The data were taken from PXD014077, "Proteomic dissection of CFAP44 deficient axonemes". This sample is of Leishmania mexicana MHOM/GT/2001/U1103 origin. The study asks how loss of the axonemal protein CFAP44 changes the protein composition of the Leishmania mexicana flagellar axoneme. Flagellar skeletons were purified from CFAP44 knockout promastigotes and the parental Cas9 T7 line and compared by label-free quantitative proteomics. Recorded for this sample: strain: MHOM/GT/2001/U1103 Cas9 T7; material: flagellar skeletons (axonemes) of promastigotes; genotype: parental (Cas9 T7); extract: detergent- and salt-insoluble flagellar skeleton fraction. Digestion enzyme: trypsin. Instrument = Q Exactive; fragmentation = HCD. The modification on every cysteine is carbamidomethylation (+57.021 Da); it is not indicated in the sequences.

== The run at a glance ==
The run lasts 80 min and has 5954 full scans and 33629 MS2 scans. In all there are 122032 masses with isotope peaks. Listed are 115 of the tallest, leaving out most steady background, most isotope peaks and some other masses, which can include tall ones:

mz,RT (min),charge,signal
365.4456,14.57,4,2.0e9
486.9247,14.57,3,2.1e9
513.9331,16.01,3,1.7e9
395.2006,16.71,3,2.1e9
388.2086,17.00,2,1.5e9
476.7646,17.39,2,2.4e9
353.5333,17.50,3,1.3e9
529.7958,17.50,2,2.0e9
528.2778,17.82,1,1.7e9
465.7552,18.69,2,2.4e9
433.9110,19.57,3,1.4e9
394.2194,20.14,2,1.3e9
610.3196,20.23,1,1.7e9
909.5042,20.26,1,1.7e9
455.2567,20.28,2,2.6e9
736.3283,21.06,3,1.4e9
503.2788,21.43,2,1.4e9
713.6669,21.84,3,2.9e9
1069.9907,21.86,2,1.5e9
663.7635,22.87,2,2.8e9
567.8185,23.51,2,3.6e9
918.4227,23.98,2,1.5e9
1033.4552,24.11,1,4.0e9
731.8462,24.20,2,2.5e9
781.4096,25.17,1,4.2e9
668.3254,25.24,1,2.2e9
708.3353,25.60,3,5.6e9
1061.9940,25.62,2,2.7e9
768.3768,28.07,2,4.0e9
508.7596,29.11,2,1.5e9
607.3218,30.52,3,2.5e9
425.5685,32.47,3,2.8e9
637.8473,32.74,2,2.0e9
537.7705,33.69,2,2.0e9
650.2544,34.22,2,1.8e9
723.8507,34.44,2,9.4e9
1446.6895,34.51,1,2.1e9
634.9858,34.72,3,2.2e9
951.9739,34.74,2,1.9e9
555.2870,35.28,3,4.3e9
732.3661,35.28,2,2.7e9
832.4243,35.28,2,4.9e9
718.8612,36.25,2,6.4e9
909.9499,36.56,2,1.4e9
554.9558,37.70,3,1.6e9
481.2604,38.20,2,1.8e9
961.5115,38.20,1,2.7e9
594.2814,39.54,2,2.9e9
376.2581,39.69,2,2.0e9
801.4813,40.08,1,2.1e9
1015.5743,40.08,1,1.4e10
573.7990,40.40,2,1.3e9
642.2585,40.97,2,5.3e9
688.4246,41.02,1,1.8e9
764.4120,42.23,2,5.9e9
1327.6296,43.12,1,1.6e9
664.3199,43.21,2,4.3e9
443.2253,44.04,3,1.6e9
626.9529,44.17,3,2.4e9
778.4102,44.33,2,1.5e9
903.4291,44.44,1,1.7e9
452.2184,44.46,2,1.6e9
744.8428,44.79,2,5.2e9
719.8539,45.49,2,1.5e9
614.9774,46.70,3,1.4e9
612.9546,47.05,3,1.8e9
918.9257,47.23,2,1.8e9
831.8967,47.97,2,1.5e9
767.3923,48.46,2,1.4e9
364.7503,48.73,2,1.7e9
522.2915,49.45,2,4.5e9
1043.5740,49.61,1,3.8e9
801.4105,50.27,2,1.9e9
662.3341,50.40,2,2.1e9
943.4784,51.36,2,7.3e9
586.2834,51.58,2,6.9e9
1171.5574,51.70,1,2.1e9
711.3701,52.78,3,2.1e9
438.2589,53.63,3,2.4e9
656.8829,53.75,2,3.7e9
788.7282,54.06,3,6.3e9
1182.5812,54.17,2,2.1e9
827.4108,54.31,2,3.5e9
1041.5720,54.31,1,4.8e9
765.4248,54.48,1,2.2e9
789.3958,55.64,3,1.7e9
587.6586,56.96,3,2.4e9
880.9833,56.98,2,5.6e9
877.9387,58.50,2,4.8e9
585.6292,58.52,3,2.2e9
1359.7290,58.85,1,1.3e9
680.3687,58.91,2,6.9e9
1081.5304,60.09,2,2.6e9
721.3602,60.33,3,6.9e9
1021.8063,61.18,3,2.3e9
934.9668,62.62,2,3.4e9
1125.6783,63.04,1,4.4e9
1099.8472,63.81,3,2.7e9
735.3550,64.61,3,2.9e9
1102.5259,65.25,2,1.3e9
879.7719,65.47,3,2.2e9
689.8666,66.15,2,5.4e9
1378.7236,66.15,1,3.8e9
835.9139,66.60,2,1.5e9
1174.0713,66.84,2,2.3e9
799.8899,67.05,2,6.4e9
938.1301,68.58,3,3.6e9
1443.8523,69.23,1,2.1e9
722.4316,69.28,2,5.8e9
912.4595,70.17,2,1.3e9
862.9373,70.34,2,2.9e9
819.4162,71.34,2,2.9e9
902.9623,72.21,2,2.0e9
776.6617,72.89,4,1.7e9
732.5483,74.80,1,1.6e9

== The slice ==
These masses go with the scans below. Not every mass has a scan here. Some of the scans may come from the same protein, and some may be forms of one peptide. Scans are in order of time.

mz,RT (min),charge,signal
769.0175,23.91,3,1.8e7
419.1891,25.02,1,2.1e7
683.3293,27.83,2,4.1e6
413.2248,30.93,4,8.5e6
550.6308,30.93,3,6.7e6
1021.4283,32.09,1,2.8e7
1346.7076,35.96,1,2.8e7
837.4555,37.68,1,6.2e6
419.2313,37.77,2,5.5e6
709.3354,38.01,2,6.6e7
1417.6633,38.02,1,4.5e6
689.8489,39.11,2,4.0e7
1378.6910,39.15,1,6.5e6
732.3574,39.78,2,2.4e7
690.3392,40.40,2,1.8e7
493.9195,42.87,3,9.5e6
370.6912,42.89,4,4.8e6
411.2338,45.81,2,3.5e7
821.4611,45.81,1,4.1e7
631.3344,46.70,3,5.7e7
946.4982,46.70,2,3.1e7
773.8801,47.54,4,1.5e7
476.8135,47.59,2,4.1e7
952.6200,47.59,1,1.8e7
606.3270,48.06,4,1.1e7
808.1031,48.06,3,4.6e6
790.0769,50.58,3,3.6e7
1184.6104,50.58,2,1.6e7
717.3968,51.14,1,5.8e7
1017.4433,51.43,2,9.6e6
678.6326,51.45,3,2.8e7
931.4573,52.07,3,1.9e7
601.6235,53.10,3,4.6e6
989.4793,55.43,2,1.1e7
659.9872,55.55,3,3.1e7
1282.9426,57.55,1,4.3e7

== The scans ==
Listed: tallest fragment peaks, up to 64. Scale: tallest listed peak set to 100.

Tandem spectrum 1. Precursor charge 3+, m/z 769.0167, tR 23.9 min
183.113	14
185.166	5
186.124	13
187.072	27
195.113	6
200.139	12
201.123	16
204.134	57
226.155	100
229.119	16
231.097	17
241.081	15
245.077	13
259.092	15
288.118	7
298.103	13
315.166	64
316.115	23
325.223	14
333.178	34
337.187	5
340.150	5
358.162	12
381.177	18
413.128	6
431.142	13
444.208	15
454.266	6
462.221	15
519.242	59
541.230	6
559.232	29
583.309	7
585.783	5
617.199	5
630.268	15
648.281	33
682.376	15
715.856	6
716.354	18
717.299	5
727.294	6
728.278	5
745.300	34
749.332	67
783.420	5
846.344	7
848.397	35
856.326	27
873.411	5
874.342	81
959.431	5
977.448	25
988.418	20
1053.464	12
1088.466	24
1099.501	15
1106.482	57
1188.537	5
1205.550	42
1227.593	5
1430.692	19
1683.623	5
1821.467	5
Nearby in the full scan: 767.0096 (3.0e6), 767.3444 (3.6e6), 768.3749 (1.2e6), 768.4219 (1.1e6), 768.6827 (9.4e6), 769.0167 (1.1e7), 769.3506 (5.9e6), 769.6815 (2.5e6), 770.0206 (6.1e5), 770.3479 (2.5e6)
Interpreted peaks:
204.13: y2
333.18: y3
462.22: y4
519.24: y5
648.28: y6
749.33: y7
848.40: y8
977.45: y9
1106.48: y10
1205.55: y11
1430.69: y13
715.86: y13^2
873.41: y16^2
1088.47: y20^2
200.14: b2
315.17: b3
444.21: b4
559.23: b5
745.30: b7
874.34: b8
1099.50: b10
186.12: y2-H2O
630.27: y6-H2O
959.43: y9-H2O
1188.54: y11-NH3
183.11: b2-NH3
541.23: b5-H2O
727.29: b7-H2O
728.28: b7-NH3
856.33: b8-H2O
846.34: a8
187.07: int. AD
201.12: int. VT
226.16: int. PK
229.12: int. VE
231.10: int. TE
241.08: int. EE-H2O
245.08: int. DE
259.09: int. EE
288.12: int. TEG
298.10: int. ADE-H2O
316.12: int. ADE
325.22: int. PKV
340.15: int. VEE-H2O
358.16: int. VEE
431.14: int. ADED
454.27: int. EPKV
583.31: int. PKVEE
682.38: int. PKVEEV
716.35: y13^2 M+1
Top candidate: KADEDGEEPKVEEVTEGEEGK picked at isotope +1
P(correct): 0.99
Other contenders: none found
Protein: Heat shock protein 83-1 (LMXM_32_0312, E9B3L2)

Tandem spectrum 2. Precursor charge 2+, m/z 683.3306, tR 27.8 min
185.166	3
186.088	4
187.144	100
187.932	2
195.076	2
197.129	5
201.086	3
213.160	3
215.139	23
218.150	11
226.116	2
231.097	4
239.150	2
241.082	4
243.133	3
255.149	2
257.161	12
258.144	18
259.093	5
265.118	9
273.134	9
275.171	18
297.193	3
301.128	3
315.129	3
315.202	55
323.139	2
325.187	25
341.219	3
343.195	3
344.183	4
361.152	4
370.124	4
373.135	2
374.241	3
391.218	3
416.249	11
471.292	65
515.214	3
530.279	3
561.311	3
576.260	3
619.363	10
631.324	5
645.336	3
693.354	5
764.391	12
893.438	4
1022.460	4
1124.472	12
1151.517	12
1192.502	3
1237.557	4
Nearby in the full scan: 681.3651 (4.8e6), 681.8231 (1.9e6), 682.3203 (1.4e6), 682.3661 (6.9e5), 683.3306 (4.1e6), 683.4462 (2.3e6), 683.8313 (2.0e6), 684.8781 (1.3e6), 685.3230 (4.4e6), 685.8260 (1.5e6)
Interpreted peaks:
218.15: y2
315.20: y3
416.25: y4
693.35: y6
764.39: y7
893.44: y8
1022.46: y9
1151.52: y10
576.26: y10^2
215.14: b2
344.18: b3
297.19: y3-H2O
561.31: y5-H2O
197.13: b2-H2O
187.14: a2
186.09: int. AN
201.09: int. EA
231.10: int. EE-CO
241.08: int. EE-H2O
243.13: int. LE
259.09: int. EE
265.12: int. YT
315.13: int. EAN
Top candidate: TLEEEANYTPAK
P(correct): 0.99
Other contenders: none found
Protein: DNA ligase (LMXM_29_3440, E9B1B9)

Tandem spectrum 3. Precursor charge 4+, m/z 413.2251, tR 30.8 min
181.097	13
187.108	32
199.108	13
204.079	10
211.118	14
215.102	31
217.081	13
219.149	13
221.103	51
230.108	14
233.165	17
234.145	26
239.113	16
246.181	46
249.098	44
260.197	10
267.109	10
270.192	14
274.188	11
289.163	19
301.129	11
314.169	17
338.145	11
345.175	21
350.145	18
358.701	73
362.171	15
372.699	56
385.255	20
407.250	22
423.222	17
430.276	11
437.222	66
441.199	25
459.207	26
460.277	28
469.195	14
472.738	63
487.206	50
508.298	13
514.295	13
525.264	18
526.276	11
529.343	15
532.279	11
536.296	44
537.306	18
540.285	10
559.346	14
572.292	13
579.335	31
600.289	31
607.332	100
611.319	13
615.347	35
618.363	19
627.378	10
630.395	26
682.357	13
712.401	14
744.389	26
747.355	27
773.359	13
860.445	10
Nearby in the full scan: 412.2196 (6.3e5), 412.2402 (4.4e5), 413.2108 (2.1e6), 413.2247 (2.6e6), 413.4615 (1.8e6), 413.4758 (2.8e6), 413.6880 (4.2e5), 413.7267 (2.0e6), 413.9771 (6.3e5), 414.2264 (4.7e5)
Interpreted peaks:
246.18: y2
460.28: y4
559.35: y5
270.19: b2
407.25: b3
536.30: b4
607.33: b5
744.39: b6
372.70: b6^2
437.22: b7^2
472.74: b8^2
508.30: a4
579.34: a5
314.17: int. VDV
338.15: int. HEA
362.17: int. FVD
Top candidate: RLHEAHEAFVDVVK
P(correct): 0.99
Other contenders: none found
Protein: ADP-ribosylation factor-like protein (LMXM_29_2370, E9B110)

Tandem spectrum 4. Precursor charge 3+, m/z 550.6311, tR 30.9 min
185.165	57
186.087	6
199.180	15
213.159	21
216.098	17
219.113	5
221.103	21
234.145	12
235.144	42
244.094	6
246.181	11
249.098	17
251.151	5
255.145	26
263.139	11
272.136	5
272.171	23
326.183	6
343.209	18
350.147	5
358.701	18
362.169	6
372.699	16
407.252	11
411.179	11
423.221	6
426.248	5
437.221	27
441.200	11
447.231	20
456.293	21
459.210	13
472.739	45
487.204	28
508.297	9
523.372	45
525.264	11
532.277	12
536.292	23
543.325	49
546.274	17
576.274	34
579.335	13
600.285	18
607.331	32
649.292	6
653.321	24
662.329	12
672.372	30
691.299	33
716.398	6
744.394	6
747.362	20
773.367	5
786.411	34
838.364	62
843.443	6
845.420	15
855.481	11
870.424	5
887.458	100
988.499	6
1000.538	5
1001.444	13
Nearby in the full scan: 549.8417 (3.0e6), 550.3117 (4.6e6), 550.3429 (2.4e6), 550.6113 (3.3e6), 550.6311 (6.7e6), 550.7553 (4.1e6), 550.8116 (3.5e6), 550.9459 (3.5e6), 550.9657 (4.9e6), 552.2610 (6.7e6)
Same neutral mass as scan 3, at another charge and at about the same time. The peaks in common include scan 3's b3, b4, b5, b6, b6^2, b7^2, b8^2 and y2.
Interpreted peaks:
246.18: y2
407.25: b3
536.29: b4
607.33: b5
744.39: b6
372.70: b6^2
437.22: b7^2
472.74: b8^2
546.27: b9^2
653.32: b11^2
508.30: a4
579.34: a5
716.40: a6
Top candidate: RLHEAHEAFVDVVK
P(correct): 0.99
Other contenders: none found
Protein: ADP-ribosylation factor-like protein (LMXM_29_2370, E9B110)

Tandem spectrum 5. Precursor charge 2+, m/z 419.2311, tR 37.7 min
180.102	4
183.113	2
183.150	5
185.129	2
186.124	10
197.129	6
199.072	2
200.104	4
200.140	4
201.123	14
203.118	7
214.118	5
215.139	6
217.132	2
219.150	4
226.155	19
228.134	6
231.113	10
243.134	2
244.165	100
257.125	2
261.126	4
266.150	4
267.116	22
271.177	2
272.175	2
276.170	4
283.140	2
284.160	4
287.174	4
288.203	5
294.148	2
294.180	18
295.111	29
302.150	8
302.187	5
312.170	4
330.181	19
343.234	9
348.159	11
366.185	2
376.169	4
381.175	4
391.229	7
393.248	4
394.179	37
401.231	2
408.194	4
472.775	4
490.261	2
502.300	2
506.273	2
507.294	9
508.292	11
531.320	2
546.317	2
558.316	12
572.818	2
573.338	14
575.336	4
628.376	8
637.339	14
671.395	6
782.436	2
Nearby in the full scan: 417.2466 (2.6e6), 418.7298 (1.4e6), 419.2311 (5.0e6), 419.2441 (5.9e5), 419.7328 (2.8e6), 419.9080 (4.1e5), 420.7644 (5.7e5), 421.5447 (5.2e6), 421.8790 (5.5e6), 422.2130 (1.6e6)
Interpreted peaks:
244.17: y2
343.23: y3
637.34: y5
201.12: b2
348.16: b3
226.16: y2-H2O
573.34: y5-CH4SO
183.11: b2-H2O
284.16: b3-CH4SO
394.18: int. M(+15.99)FV
408.19: int. IM(+15.99)F
Top candidate: SIM(+15.99)FVPK
P(correct): 0.98
Other contenders: none found
Protein: Heat shock protein 83-1 (LMXM_32_0312, E9B3L2)

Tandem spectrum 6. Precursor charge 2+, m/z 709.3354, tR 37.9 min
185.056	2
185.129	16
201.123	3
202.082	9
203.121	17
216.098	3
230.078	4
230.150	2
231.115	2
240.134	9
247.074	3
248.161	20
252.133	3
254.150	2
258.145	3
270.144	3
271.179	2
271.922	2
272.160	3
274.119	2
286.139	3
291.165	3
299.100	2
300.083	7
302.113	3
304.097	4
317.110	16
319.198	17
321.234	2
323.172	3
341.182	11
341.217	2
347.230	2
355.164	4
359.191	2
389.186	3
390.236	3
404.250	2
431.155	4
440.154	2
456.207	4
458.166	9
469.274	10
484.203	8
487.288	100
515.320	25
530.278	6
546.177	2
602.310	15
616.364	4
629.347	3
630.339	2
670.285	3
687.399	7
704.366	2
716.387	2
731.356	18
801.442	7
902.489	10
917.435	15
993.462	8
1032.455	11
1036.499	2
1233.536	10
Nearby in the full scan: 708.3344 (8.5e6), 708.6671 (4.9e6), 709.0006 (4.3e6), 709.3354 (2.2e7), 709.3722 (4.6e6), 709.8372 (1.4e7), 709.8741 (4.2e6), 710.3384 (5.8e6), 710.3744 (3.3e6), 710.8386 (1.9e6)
Interpreted peaks:
248.16: y2
319.20: y3
390.24: y4
487.29: y5
602.31: y6
731.36: y7
917.44: y8
1032.46: y9
1233.54: y11
185.13: b2
272.16: b3
230.15: y2-H2O
469.27: y5-H2O
254.15: b3-H2O
484.20: b5-NH3
670.29: b6-NH3
201.12: int. IS
202.08: int. SN
230.08: int. ND
240.13: int. PAA
274.12: int. DW-CO
299.10: int. SND-H2O
302.11: int. DW
317.11: int. SND
341.18: int. PAAT
355.16: int. DPAA
431.16: int. DWE
Top candidate: AISNDWEDPAATK
P(correct): 0.99
Other contenders: none found
Protein: Heat shock protein 83-1 (LMXM_32_0312, E9B3L2)

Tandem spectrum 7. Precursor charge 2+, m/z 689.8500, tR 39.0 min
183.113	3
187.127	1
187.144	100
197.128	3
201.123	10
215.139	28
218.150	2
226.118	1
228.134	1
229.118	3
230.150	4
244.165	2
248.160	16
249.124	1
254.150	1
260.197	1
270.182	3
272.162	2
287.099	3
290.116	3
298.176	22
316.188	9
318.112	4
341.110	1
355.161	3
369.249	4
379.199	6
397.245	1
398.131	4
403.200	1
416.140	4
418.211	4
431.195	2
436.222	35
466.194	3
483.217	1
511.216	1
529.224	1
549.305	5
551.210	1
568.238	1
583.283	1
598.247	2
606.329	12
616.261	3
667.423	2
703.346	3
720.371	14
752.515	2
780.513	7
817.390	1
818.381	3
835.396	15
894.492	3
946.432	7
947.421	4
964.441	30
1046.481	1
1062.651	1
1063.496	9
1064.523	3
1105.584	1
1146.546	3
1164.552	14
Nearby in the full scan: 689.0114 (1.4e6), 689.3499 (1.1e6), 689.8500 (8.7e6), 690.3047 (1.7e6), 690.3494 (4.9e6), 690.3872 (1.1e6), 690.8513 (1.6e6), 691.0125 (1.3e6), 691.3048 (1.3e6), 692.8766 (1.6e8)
Interpreted peaks:
248.16: y2
379.20: y3
436.22: y4
549.31: y5
606.33: y6
720.37: y7
835.40: y8
964.44: y9
1164.55: y11
215.14: b2
316.19: b3
230.15: y2-H2O
418.21: y4-H2O
703.35: y7-NH3
817.39: y8-H2O
946.43: y9-H2O
947.42: y9-NH3
1046.48: y10-NH3
1146.55: y11-H2O
197.13: b2-H2O
298.18: b3-H2O
397.25: b4-H2O
187.14: a2
183.11: int. TV-H2O
201.12: int. TV
228.13: int. GIG
229.12: int. VE
287.10: int. DNG
290.12: int. GMT
403.20: int. IGMT
416.14: int. EDNG
Top candidate: TLTVEDNGIGMTK
P(correct): 0.99
Other contenders: none found
Protein: Heat shock protein 83-1 (LMXM_32_0312, E9B3L2)

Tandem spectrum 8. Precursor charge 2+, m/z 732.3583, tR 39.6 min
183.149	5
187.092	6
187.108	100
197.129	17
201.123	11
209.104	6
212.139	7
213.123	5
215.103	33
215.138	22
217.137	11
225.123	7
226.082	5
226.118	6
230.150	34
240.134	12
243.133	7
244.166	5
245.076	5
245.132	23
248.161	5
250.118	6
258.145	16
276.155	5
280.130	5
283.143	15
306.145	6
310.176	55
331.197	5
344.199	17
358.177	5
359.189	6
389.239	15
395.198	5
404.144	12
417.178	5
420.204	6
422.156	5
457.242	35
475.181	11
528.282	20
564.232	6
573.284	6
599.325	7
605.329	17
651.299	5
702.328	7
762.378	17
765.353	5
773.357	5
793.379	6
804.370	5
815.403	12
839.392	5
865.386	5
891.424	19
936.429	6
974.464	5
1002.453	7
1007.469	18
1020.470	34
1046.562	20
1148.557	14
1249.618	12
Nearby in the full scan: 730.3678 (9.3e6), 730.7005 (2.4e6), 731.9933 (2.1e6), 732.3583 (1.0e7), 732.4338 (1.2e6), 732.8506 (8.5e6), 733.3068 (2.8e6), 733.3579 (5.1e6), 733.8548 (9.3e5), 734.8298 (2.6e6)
Interpreted peaks:
310.18: y2
457.24: y3
528.28: y4
599.33: y5
762.38: y6
891.42: y7
1020.47: y8
1148.56: y9
1249.62: y10
215.10: b2
573.28: b5
702.33: b6
865.39: b7
936.43: b8
1007.47: b9
1002.45: y8-H2O
187.11: a2
201.12: int. VT
212.14: int. TK-H2O
230.15: int. TK
240.13: int. KE-H2O
258.15: int. KE
306.15: int. YAA
404.14: int. EEY-H2O
422.16: int. EEY
Top candidate: DVTKEEYAAFYK
P(correct): 0.99
Other contenders: none found
Protein: Heat shock protein 83-1 (LMXM_32_0312, E9B3L2)

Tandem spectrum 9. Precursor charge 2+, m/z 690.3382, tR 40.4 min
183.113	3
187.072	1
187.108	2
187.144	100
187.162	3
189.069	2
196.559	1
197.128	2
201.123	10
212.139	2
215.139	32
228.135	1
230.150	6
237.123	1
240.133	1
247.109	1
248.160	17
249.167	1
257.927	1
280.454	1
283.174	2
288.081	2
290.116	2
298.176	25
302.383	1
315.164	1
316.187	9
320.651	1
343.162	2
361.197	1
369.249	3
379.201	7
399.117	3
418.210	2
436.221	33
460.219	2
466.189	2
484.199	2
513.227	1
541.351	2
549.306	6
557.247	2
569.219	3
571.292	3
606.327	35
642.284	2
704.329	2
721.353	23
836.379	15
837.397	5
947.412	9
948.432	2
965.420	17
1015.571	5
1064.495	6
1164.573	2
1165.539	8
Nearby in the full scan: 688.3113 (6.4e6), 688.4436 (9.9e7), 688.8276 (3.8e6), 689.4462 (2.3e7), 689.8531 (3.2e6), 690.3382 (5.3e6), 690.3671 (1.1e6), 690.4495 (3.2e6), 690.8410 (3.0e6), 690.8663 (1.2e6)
Compared with scan 7, this peptide measures about 0.98 Da heavier. The peaks in common include that scan's b2, b3, y2, y3, y4, y5 and y6. Moved by the same mass: scan 7's y7 to 721.35, y8 to 836.38, y9 to 965.42, y11 to 1165.54.
Interpreted peaks:
248.16: y2
379.20: y3
436.22: y4
549.31: y5
606.33: y6
721.35: y7
836.38: y8
965.42: y9
1064.50: y10
1165.54: y11
215.14: b2
316.19: b3
230.15: y2-H2O
418.21: y4-H2O
704.33: y7-NH3
947.41: y9-H2O
197.13: b2-H2O
298.18: b3-H2O
187.14: a2
183.11: int. TV-H2O
189.07: int. GM
201.12: int. TV
228.14: int. GIG
288.08: int. DN(+0.98)G
290.12: int. GMT
343.16: int. N(+0.98)GIG
Top candidate: TLTVEDN(+0.98)GIGMTK
P(correct): 0.99
Other contenders: none found
Protein: Heat shock protein 83-1 (LMXM_32_0312, E9B3L2)

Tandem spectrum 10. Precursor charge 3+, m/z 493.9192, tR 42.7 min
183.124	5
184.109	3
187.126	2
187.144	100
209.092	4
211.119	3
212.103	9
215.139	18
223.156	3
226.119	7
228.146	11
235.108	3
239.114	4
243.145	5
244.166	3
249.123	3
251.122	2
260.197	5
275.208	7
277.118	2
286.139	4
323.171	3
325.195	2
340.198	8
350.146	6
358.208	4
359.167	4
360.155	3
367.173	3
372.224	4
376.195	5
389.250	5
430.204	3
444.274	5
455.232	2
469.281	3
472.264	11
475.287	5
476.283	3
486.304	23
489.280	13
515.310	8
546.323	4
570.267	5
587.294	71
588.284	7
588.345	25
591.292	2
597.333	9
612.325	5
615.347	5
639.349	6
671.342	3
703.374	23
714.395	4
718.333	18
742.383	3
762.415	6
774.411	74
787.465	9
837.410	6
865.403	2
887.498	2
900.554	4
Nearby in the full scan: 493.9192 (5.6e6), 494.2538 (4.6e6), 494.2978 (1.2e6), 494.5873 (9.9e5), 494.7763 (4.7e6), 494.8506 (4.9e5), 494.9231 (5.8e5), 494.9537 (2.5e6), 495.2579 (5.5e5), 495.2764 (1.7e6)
Interpreted peaks:
275.21: y2
389.25: y3
486.30: y4
615.35: y5
762.42: y6
228.15: b2
325.20: b3
472.26: b4
587.29: b5
718.33: b6
865.40: b7
372.22: y3-NH3
469.28: y4-NH3
597.33: y5-H2O
211.12: b2-NH3
570.27: b5-NH3
444.27: a4
837.41: a7
340.20: int. PNK
360.16: int. PFD
Top candidate: RAPFDMFEPNKK
P(correct): 0.99
Other contenders: none found
Protein: Heat shock protein 83-1 (LMXM_32_0312, E9B3L2)
Further peaks fit a co-eluting peptide: TLADVLNSR, 2+, precursor 494.77. Ions: b2 215.14, y3 376.20, y4 489.28, y5 588.35, y6 703.37, y7 774.41, y8 887.50

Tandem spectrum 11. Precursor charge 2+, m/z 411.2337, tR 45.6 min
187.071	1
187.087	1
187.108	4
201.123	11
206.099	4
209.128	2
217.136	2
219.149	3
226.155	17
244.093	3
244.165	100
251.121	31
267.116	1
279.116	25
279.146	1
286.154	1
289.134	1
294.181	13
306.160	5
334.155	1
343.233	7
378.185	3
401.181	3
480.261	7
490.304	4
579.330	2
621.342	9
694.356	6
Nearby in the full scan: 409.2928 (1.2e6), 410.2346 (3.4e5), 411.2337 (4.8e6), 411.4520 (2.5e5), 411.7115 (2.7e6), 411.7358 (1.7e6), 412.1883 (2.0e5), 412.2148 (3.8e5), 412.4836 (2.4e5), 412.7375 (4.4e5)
Against scan 5, the neutral mass is about 15.99 Da lighter. Shared peaks include scan 5's b2, y2 and y3. Moved by the same mass: that scan's y5 to 621.34.
Interpreted peaks:
244.17: y2
343.23: y3
490.30: y4
621.34: y5
201.12: b2
226.16: y2-H2O
251.12: int. MF-CO
279.12: int. MF
378.19: int. MFV
Top candidate: SIMFVPK
P(correct): 0.99
Other contenders: none found
Protein: Heat shock protein 83-1 (LMXM_32_0312, E9B3L2)

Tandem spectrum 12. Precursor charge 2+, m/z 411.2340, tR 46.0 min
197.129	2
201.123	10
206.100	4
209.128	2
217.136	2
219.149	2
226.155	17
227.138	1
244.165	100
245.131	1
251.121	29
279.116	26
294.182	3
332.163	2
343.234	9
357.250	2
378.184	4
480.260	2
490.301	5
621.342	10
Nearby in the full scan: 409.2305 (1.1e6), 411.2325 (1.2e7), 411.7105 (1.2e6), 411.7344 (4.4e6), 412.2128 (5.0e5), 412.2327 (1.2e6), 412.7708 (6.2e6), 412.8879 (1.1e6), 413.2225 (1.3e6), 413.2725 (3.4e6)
Same precursor as scan 11 and at about the same time. Shared peaks include that scan's b2, y2, y3, y4 and y5.
Interpreted peaks:
244.17: y2
343.23: y3
490.30: y4
621.34: y5
201.12: b2
332.16: b3
226.16: y2-H2O
227.14: y2-NH3
197.13: int. VP
217.14: int. IM-CO
245.13: int. IM
251.12: int. MF-CO
279.12: int. MF
378.18: int. MFV
Top candidate: SIMFVPK
P(correct): 0.99
Other contenders: none found
Protein: Heat shock protein 83-1 (LMXM_32_0312, E9B3L2)

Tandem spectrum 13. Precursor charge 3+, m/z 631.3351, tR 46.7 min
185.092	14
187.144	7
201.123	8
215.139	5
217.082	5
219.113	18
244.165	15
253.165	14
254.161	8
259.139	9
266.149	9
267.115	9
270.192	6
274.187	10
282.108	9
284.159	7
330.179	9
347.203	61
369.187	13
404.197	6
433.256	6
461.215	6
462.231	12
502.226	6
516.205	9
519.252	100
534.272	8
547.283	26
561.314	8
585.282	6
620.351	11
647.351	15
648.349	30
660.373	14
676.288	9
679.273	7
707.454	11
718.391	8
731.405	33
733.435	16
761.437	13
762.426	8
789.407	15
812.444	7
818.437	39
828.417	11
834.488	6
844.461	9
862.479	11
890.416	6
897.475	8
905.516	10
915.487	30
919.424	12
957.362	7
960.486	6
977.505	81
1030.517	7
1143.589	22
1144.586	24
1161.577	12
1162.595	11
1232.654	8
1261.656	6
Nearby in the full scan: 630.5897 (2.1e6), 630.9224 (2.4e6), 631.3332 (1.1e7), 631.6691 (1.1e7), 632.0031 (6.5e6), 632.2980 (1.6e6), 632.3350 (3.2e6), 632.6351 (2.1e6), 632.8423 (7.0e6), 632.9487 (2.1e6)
Interpreted peaks:
347.20: y3
462.23: y4
519.25: y5
731.41: y7
818.44: y8
915.49: y9
1030.52: y10
270.19: b2
433.26: b3
561.31: b4
648.35: b5
761.44: b6
862.48: b7
977.51: b8
259.14: y2-NH3
330.18: y3-NH3
502.23: y5-NH3
897.48: y9-H2O
253.17: b2-NH3
844.46: b7-H2O
960.49: b8-NH3
1143.59: b10-H2O
620.35: a5
733.44: a6
834.49: a7
185.09: int. PS
187.14: int. LT-CO
201.12: int. SL
215.14: int. LT
217.08: int. TD
266.15: int. PSV-H2O
284.16: int. PSV
1144.59: b10-H2O M+1
Top candidate: IRYQSLTDPSVLGDATR
P(correct): 0.99
Other contenders: none found
Protein: Heat shock protein 83-1 (LMXM_32_0312, E9B3L2)

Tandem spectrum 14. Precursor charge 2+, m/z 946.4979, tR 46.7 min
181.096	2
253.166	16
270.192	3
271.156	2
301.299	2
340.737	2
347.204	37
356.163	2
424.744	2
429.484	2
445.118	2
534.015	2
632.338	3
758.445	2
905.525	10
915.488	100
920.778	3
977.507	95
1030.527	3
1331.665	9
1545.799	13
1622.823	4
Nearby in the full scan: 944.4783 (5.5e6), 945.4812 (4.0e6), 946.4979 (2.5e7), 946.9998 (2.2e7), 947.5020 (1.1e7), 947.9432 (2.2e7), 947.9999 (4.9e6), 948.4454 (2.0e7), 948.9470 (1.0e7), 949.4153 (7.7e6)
The same neutral mass as scan 13, in a different charge state and at about the same time. Recurring here: scan 13's b2, b8, y3, y9 and y10.
Interpreted peaks:
347.20: y3
632.34: y6
915.49: y9
1030.53: y10
1331.67: y13
1622.82: y15
270.19: b2
977.51: b8
1545.80: b14
253.17: b2-NH3
Top candidate: IRYQSLTDPSVLGDATR
P(correct): 0.90
Other contenders: none found
Protein: Heat shock protein 83-1 (LMXM_32_0312, E9B3L2)

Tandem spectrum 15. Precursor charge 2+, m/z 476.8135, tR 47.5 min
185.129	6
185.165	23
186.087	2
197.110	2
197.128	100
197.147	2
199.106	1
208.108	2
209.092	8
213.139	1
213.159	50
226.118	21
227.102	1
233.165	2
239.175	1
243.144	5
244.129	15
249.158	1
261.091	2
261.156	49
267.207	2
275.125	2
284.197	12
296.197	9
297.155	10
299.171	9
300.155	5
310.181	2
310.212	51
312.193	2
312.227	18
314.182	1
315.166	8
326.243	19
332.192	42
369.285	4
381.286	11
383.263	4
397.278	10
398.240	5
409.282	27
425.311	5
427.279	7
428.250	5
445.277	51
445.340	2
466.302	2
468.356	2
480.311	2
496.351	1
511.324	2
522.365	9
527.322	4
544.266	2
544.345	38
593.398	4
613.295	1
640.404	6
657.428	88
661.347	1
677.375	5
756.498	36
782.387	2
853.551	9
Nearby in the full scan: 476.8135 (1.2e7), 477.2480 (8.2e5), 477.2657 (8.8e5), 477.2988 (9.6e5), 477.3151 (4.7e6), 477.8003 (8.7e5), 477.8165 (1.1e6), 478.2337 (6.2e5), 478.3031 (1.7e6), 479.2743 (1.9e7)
Interpreted peaks:
261.16: y2
332.19: y3
445.28: y4
544.35: y5
657.43: y6
756.50: y7
853.55: y8
427.28: y8^2
197.13: b2
296.20: b3
409.28: b4
243.14: y2-H2O
244.13: y2-NH3
314.18: y3-H2O
315.17: y3-NH3
428.25: y4-NH3
527.32: y5-NH3
640.40: y6-NH3
381.29: a4
185.13: int. LA
185.17: int. VL-CO
186.09: int. AN
213.16: int. VL
284.20: int. VLA
299.17: int. LAN
310.21: int. PVL
312.23: int. VLV
326.24: int. LVL
397.28: int. LVLA
398.24: int. VLAN
425.31: int. VLVL
522.37: int. PVLVL
593.40: int. PVLVLA
Top candidate: VPVLVLANK
P(correct): 0.99
Other contenders: none found
Protein: ADP-ribosylation factor-like protein (LMXM_29_2370, E9B110)

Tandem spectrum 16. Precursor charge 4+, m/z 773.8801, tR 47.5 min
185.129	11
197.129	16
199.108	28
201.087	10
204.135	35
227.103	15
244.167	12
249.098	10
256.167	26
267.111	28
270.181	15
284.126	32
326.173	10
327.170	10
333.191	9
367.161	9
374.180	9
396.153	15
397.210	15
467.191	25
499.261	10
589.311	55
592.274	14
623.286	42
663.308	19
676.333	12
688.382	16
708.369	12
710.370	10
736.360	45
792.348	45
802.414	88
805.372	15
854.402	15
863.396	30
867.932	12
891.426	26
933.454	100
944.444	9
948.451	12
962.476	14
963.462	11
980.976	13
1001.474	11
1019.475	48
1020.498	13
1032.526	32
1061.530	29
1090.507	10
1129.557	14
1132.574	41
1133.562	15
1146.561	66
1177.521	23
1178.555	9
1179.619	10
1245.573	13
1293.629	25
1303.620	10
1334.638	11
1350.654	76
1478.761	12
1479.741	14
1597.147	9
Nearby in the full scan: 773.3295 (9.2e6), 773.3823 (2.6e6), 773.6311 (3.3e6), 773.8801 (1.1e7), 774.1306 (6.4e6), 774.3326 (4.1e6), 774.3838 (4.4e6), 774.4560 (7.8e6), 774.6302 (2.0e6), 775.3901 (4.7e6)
Interpreted peaks:
204.14: y2
589.31: y5
688.38: y6
802.41: y7
933.45: y8
1032.53: y9
1146.56: y10
1293.63: y11
1350.65: y12
1178.56: y22^2
270.18: b3
736.36: b7
1061.53: b10
1132.57: b11
963.46: b27^3
1129.56: y10-NH3
891.43: b18-NH3^2
708.37: a7
197.13: int. PV
199.11: int. PT
201.09: int. AE
227.10: int. PE
284.13: int. PEG
326.17: int. PVE
396.15: int. EEH
397.21: int. PVEA
467.19: int. AEEH
Top candidate: LGVAEEHPVEAPEGPTQGFNVMNVNRDGK picked at isotope +1
P(correct): 0.90
Other contenders: none found
Protein: ADP-ribosylation factor-like protein (LMXM_29_2370, E9B110)

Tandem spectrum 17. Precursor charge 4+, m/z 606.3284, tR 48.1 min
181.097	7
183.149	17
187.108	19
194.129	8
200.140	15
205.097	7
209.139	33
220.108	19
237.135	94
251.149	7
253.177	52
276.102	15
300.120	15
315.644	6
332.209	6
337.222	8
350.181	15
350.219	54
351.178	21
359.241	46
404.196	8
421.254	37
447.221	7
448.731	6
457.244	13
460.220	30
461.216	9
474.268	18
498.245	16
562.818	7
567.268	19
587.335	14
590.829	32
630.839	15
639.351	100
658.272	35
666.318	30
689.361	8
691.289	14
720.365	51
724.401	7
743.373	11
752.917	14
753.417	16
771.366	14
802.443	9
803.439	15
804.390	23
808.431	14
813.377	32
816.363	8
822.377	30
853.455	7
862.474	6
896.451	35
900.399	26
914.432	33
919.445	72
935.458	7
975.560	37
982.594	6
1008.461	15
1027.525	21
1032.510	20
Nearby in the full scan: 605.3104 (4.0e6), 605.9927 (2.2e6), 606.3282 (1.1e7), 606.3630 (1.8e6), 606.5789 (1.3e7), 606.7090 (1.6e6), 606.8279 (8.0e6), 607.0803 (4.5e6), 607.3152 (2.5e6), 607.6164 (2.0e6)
Interpreted peaks:
359.24: y3
474.27: y4
457.24: y8^2
590.83: y11^2
639.35: y12^2
724.40: y14^2
752.92: y15^2
803.44: y16^2
237.14: b2
350.22: b3
421.25: b4
720.37: b7
1032.51: b11
896.45: y8-NH3
448.73: y8-NH3^2
630.84: y12-NH3^2
332.21: b3-H2O
587.34: b6-H2O
209.14: a2
251.15: int. HL
300.12: int. PSD
753.42: y15^2 M+1
Top candidate: VHLAPSDPTGGLPGPLPARDDLAR
P(correct): 0.99
Other contenders: none found
Protein: Uncharacterized protein (LMXM_34_3550, E9B6N4)

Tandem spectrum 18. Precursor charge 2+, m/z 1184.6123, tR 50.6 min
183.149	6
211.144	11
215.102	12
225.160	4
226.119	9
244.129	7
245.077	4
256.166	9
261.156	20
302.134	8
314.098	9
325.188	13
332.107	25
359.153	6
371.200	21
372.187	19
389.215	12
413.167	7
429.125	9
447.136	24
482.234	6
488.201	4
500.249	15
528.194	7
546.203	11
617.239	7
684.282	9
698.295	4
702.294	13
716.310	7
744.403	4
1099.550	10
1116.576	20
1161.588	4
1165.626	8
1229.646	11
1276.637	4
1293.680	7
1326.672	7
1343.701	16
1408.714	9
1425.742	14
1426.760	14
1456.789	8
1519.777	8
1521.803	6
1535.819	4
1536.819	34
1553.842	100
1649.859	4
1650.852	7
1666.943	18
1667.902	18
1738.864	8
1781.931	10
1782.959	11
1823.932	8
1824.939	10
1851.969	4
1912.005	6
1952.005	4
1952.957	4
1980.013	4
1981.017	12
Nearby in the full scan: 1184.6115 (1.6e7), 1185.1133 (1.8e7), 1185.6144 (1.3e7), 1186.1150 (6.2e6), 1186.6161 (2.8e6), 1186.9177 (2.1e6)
Interpreted peaks:
261.16: y2
389.22: y3
744.40: y6
1116.58: y9
1343.70: y11
1456.79: y12
1553.84: y13
1666.94: y14
256.17: b3
702.29: b7
1738.86: b16
1980.01: b18
244.13: y2-NH3
372.19: y3-NH3
500.25: y4-NH3
1099.55: y9-NH3
1326.67: y11-NH3
1535.82: y13-H2O
1536.82: y13-NH3
1981.02: y17-NH3
684.28: b7-H2O
1952.01: a18
183.15: int. LP-CO
211.14: int. LP
215.10: int. VD
245.08: int. ED
302.13: int. VDS
314.10: int. DSE-H2O
325.19: int. PLN
332.11: int. DSE
447.14: int. DSED
Top candidate: GVVDSEDLPLNISRENLQQNK
P(correct): 0.99
Other contenders: none found
Protein: Heat shock protein 83-1 (LMXM_32_0312, E9B3L2)

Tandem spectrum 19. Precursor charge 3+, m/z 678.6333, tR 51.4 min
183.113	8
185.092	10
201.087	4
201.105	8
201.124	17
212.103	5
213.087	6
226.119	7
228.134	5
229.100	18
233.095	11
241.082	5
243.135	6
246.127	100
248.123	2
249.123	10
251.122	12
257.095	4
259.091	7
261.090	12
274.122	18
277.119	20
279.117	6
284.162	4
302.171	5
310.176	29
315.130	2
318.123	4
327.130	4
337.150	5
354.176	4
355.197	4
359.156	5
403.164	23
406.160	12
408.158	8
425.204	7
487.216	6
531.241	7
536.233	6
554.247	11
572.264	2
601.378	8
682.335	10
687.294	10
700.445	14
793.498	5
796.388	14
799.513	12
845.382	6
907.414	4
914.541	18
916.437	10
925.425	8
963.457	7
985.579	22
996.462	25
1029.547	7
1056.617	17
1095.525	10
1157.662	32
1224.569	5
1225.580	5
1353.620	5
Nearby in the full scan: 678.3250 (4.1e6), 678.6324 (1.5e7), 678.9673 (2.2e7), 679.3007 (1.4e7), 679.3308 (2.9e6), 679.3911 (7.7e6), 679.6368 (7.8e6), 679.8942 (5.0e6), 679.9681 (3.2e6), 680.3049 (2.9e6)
Interpreted peaks:
310.18: y2
425.20: y3
554.25: y4
682.34: y5
796.39: y6
925.43: y7
996.46: y8
1095.53: y9
1224.57: y10
1353.62: y11
274.12: b2
403.16: b3
536.23: y4-H2O
907.41: y7-H2O
246.13: a2
315.13: int. AEN
406.16: int. FEE
408.16: int. EMF
487.22: int. NKED
1225.58: y10 M+1
Top candidate: CLEMFEEVAENKEDYK
P(correct): 0.99
Other contenders: none found
Protein: Heat shock protein 83-1 (LMXM_32_0312, E9B3L2)
Further peaks fit a co-eluting peptide: TVTAADVVNALRK, 2+, precursor 679.39. Ions: b2 201.12, b3 302.17, y5 601.38, y6 700.45, y7 799.51, y8 914.54, y9 985.58, y10 1056.62, y11 1157.66

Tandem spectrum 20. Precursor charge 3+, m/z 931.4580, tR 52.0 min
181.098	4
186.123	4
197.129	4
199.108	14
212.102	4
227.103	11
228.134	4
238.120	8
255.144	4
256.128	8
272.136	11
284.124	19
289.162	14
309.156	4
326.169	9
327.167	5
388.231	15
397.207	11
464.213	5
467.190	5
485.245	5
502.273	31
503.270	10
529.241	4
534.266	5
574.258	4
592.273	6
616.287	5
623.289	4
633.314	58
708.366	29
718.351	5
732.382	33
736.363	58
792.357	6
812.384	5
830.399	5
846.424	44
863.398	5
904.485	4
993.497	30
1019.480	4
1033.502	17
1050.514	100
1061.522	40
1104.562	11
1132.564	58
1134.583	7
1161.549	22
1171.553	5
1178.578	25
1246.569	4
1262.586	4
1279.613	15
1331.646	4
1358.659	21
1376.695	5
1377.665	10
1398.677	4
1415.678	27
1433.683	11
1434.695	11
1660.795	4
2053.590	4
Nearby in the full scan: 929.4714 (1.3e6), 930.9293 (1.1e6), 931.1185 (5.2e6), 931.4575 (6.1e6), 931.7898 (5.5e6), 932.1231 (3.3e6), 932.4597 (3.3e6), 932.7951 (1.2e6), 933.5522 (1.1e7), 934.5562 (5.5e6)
Interpreted peaks:
289.16: y2
388.23: y3
502.27: y4
633.31: y5
732.38: y6
846.42: y7
993.50: y8
1050.51: y9
1178.58: y10
1279.61: y11
1433.68: y13
830.40: y15^2
1161.55: y21^2
736.36: b7
1061.52: b10
1132.56: b11
1358.66: b13
1415.68: b14
272.14: y2-NH3
485.25: y4-NH3
616.29: y5-NH3
1262.59: y11-NH3
718.35: b7-H2O
708.37: a7
1104.56: a11
181.10: int. PT-H2O
197.13: int. PV
199.11: int. PT
227.10: int. PE
228.13: int. GVA
238.12: int. GPT-H2O
256.13: int. GPT
284.12: int. PEG
309.16: int. PTQ-H2O
326.17: int. PVE
327.17: int. PTQ
397.21: int. PVEA
467.19: int. AEEH
1434.70: y13 M+1
Top candidate: LGVAEEHPVEAPEGPTQGFNVMNVNR picked at isotope +1
P(correct): 0.99
Other contenders: none found
Protein: ADP-ribosylation factor-like protein (LMXM_29_2370, E9B110)

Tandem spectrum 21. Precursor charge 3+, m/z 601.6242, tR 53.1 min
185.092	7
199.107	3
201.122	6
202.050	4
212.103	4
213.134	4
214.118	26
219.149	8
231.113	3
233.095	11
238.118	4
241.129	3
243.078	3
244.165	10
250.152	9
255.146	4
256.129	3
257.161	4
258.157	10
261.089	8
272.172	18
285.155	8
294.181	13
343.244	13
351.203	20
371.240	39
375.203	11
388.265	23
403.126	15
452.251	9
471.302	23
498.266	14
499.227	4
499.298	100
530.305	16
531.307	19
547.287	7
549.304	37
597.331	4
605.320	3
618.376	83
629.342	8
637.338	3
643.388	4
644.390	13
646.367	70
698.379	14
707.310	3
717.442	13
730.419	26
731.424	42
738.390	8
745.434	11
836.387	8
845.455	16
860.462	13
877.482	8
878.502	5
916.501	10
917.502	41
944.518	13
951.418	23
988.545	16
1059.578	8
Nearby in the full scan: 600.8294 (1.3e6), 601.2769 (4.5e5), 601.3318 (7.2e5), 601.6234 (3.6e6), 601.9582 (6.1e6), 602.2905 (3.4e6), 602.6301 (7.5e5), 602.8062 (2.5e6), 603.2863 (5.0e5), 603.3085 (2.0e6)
Interpreted peaks: nothing assigned
Top candidate: none found
Several fragments fit a peptide of similar m/z: AAAAWSLGQLGR, 2+, precursor 600.83. Ions: b3 214.12, b4 285.16, y5 530.31, y6 643.39, y7 730.42, y8 916.50

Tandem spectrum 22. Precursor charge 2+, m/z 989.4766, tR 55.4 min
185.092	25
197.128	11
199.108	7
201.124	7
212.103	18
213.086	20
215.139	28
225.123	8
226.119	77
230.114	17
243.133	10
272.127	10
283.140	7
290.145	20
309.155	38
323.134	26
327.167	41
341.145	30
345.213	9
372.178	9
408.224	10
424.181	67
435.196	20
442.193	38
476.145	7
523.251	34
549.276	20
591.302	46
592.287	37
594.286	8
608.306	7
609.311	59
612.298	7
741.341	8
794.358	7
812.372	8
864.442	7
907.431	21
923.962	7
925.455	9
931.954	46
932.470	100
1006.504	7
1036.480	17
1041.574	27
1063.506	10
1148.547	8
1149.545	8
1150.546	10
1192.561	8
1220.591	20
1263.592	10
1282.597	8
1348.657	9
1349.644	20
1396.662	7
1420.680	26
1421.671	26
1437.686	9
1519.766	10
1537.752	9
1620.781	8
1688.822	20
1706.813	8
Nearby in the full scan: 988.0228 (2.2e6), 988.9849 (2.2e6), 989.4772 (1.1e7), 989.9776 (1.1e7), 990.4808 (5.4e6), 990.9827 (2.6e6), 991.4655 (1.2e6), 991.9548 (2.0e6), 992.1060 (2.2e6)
Interpreted peaks:
290.15: y2
609.31: y4
1437.69: y12
931.95: y16^2
213.09: b2
341.15: b3
442.19: b4
612.30: b6
741.34: b7
812.37: b8
925.46: b9
1688.82: b15
591.30: y4-H2O
592.29: y4-NH3
907.43: y7-NH3
1149.55: y9-NH3
1220.59: y10-NH3
1348.66: y11-H2O
1349.64: y11-NH3
1420.68: y12-NH3
1620.78: y14-NH3
323.13: b3-H2O
424.18: b4-H2O
523.25: b5-H2O
594.29: b6-H2O
794.36: b8-H2O
1036.48: b10-H2O
1150.55: b11-NH3
185.09: a2
201.12: int. TV
212.10: int. QT-H2O
215.14: int. LE-CO
225.12: int. LE-H2O
226.12: int. PQ
230.11: int. QT
243.13: int. LE
309.16: int. PQT-H2O
327.17: int. PQT
435.20: int. DYR
1421.67: y12-NH3 M+1
Top candidate: DPQTVAEALELSDYRDR
P(correct): 0.99
Other contenders: none found
Protein: ADP-ribosylation factor-like protein (LMXM_29_2370, E9B110)

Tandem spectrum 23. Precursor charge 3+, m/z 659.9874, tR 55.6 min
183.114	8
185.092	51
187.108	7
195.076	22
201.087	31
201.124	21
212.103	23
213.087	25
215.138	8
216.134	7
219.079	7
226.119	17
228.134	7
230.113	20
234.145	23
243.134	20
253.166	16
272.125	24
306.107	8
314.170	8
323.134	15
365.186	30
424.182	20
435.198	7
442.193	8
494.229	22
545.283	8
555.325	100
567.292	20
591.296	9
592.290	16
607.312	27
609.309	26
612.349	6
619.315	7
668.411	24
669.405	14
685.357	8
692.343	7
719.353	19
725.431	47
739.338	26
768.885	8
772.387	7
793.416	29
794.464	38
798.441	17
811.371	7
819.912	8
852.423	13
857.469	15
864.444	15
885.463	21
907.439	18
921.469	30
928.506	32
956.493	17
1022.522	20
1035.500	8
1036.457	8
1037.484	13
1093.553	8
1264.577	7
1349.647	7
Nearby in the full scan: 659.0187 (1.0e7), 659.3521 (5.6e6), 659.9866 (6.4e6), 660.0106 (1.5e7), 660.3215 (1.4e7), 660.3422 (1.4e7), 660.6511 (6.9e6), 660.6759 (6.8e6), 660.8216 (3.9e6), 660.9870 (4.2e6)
Same neutral mass as scan 22, at another charge and at about the same time. Recurring here: that scan's b2, b4 and y4.
Interpreted peaks:
609.31: y4
811.37: y6
619.32: y10^2
719.35: y12^2
768.89: y13^2
213.09: b2
442.19: b4
591.30: y4-H2O
592.29: y4-NH3
1036.46: y8-NH3
1349.65: y11-NH3
195.08: b2-H2O
323.13: b3-H2O
424.18: b4-H2O
1037.48: b10-NH3
185.09: a2
272.13: int. AEA
314.17: int. EAL
435.20: int. DYR
Top candidate: DPQTVAEALELSDYRDR
P(correct): 0.90
Other contenders: none found
Protein: ADP-ribosylation factor-like protein (LMXM_29_2370, E9B110)

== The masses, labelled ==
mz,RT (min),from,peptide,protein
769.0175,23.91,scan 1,KADEDGEEPKVEEVTEGEEGK picked at isotope +1,Heat shock protein 83-1 (E9B3L2)
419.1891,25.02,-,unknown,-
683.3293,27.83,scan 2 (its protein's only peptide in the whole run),TLEEEANYTPAK,DNA ligase (E9B1B9) (rests on one peptide)
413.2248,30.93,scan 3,RLHEAHEAFVDVVK,ADP-ribosylation factor-like protein (E9B110)
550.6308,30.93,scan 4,RLHEAHEAFVDVVK,ADP-ribosylation factor-like protein (E9B110)
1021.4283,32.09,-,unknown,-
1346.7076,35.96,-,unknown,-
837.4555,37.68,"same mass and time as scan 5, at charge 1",SIM(+15.99)FVPK,Heat shock protein 83-1 (E9B3L2)
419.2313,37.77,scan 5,SIM(+15.99)FVPK,Heat shock protein 83-1 (E9B3L2)
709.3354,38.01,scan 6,AISNDWEDPAATK,Heat shock protein 83-1 (E9B3L2)
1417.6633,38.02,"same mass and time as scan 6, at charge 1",AISNDWEDPAATK,Heat shock protein 83-1 (E9B3L2)
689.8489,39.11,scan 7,TLTVEDNGIGMTK,Heat shock protein 83-1 (E9B3L2)
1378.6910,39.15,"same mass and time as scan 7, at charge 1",TLTVEDNGIGMTK,Heat shock protein 83-1 (E9B3L2)
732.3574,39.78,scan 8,DVTKEEYAAFYK,Heat shock protein 83-1 (E9B3L2)
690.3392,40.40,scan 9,TLTVEDN(+0.98)GIGMTK,Heat shock protein 83-1 (E9B3L2)
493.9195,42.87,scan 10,RAPFDMFEPNKK,Heat shock protein 83-1 (E9B3L2)
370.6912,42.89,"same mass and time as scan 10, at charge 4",RAPFDMFEPNKK,Heat shock protein 83-1 (E9B3L2)
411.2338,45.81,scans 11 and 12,SIMFVPK,Heat shock protein 83-1 (E9B3L2)
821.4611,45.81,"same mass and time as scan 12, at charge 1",SIMFVPK,Heat shock protein 83-1 (E9B3L2)
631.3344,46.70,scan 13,IRYQSLTDPSVLGDATR,Heat shock protein 83-1 (E9B3L2)
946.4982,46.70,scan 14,IRYQSLTDPSVLGDATR,Heat shock protein 83-1 (E9B3L2)
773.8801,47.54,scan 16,LGVAEEHPVEAPEGPTQGFNVMNVNRDGK picked at isotope +1,ADP-ribosylation factor-like protein (E9B110)
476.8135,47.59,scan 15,VPVLVLANK,ADP-ribosylation factor-like protein (E9B110)
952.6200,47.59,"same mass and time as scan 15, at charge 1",VPVLVLANK,ADP-ribosylation factor-like protein (E9B110)
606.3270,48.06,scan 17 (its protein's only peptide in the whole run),VHLAPSDPTGGLPGPLPARDDLAR,Uncharacterized protein (E9B6N4) (rests on one peptide)
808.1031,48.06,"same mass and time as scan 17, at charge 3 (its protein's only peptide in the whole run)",VHLAPSDPTGGLPGPLPARDDLAR,Uncharacterized protein (E9B6N4) (rests on one peptide)
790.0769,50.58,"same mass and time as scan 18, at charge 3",GVVDSEDLPLNISRENLQQNK,Heat shock protein 83-1 (E9B3L2)
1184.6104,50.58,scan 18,GVVDSEDLPLNISRENLQQNK,Heat shock protein 83-1 (E9B3L2)
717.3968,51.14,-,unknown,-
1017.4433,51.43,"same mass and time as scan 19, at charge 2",CLEMFEEVAENKEDYK,Heat shock protein 83-1 (E9B3L2)
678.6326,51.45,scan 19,CLEMFEEVAENKEDYK,Heat shock protein 83-1 (E9B3L2)
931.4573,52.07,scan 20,LGVAEEHPVEAPEGPTQGFNVMNVNR picked at isotope +1,ADP-ribosylation factor-like protein (E9B110)
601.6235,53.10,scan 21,unknown,-
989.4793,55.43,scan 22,DPQTVAEALELSDYRDR,ADP-ribosylation factor-like protein (E9B110)
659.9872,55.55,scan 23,DPQTVAEALELSDYRDR,ADP-ribosylation factor-like protein (E9B110)
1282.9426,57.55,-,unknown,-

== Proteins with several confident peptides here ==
- Scans 1, 5, 6, 7, 8, 9, 10, 11, 12, 13, 14, 18 and 19: 9 peptides of Heat shock protein 83-1 (LMXM_32_0312, E9B3L2). These scans cover residues 44-60, 73-85, 225-245, 275-299, 311-329, 359-379 and 392-407 of its 701 residues.
- Scans 3, 4, 15, 16, 20, 22 and 23: 5 peptides of ADP-ribosylation factor-like protein (LMXM_29_2370, E9B110). These scans cover residues 34-62, 100-113, 118-126 and 134-150 of its 179 residues.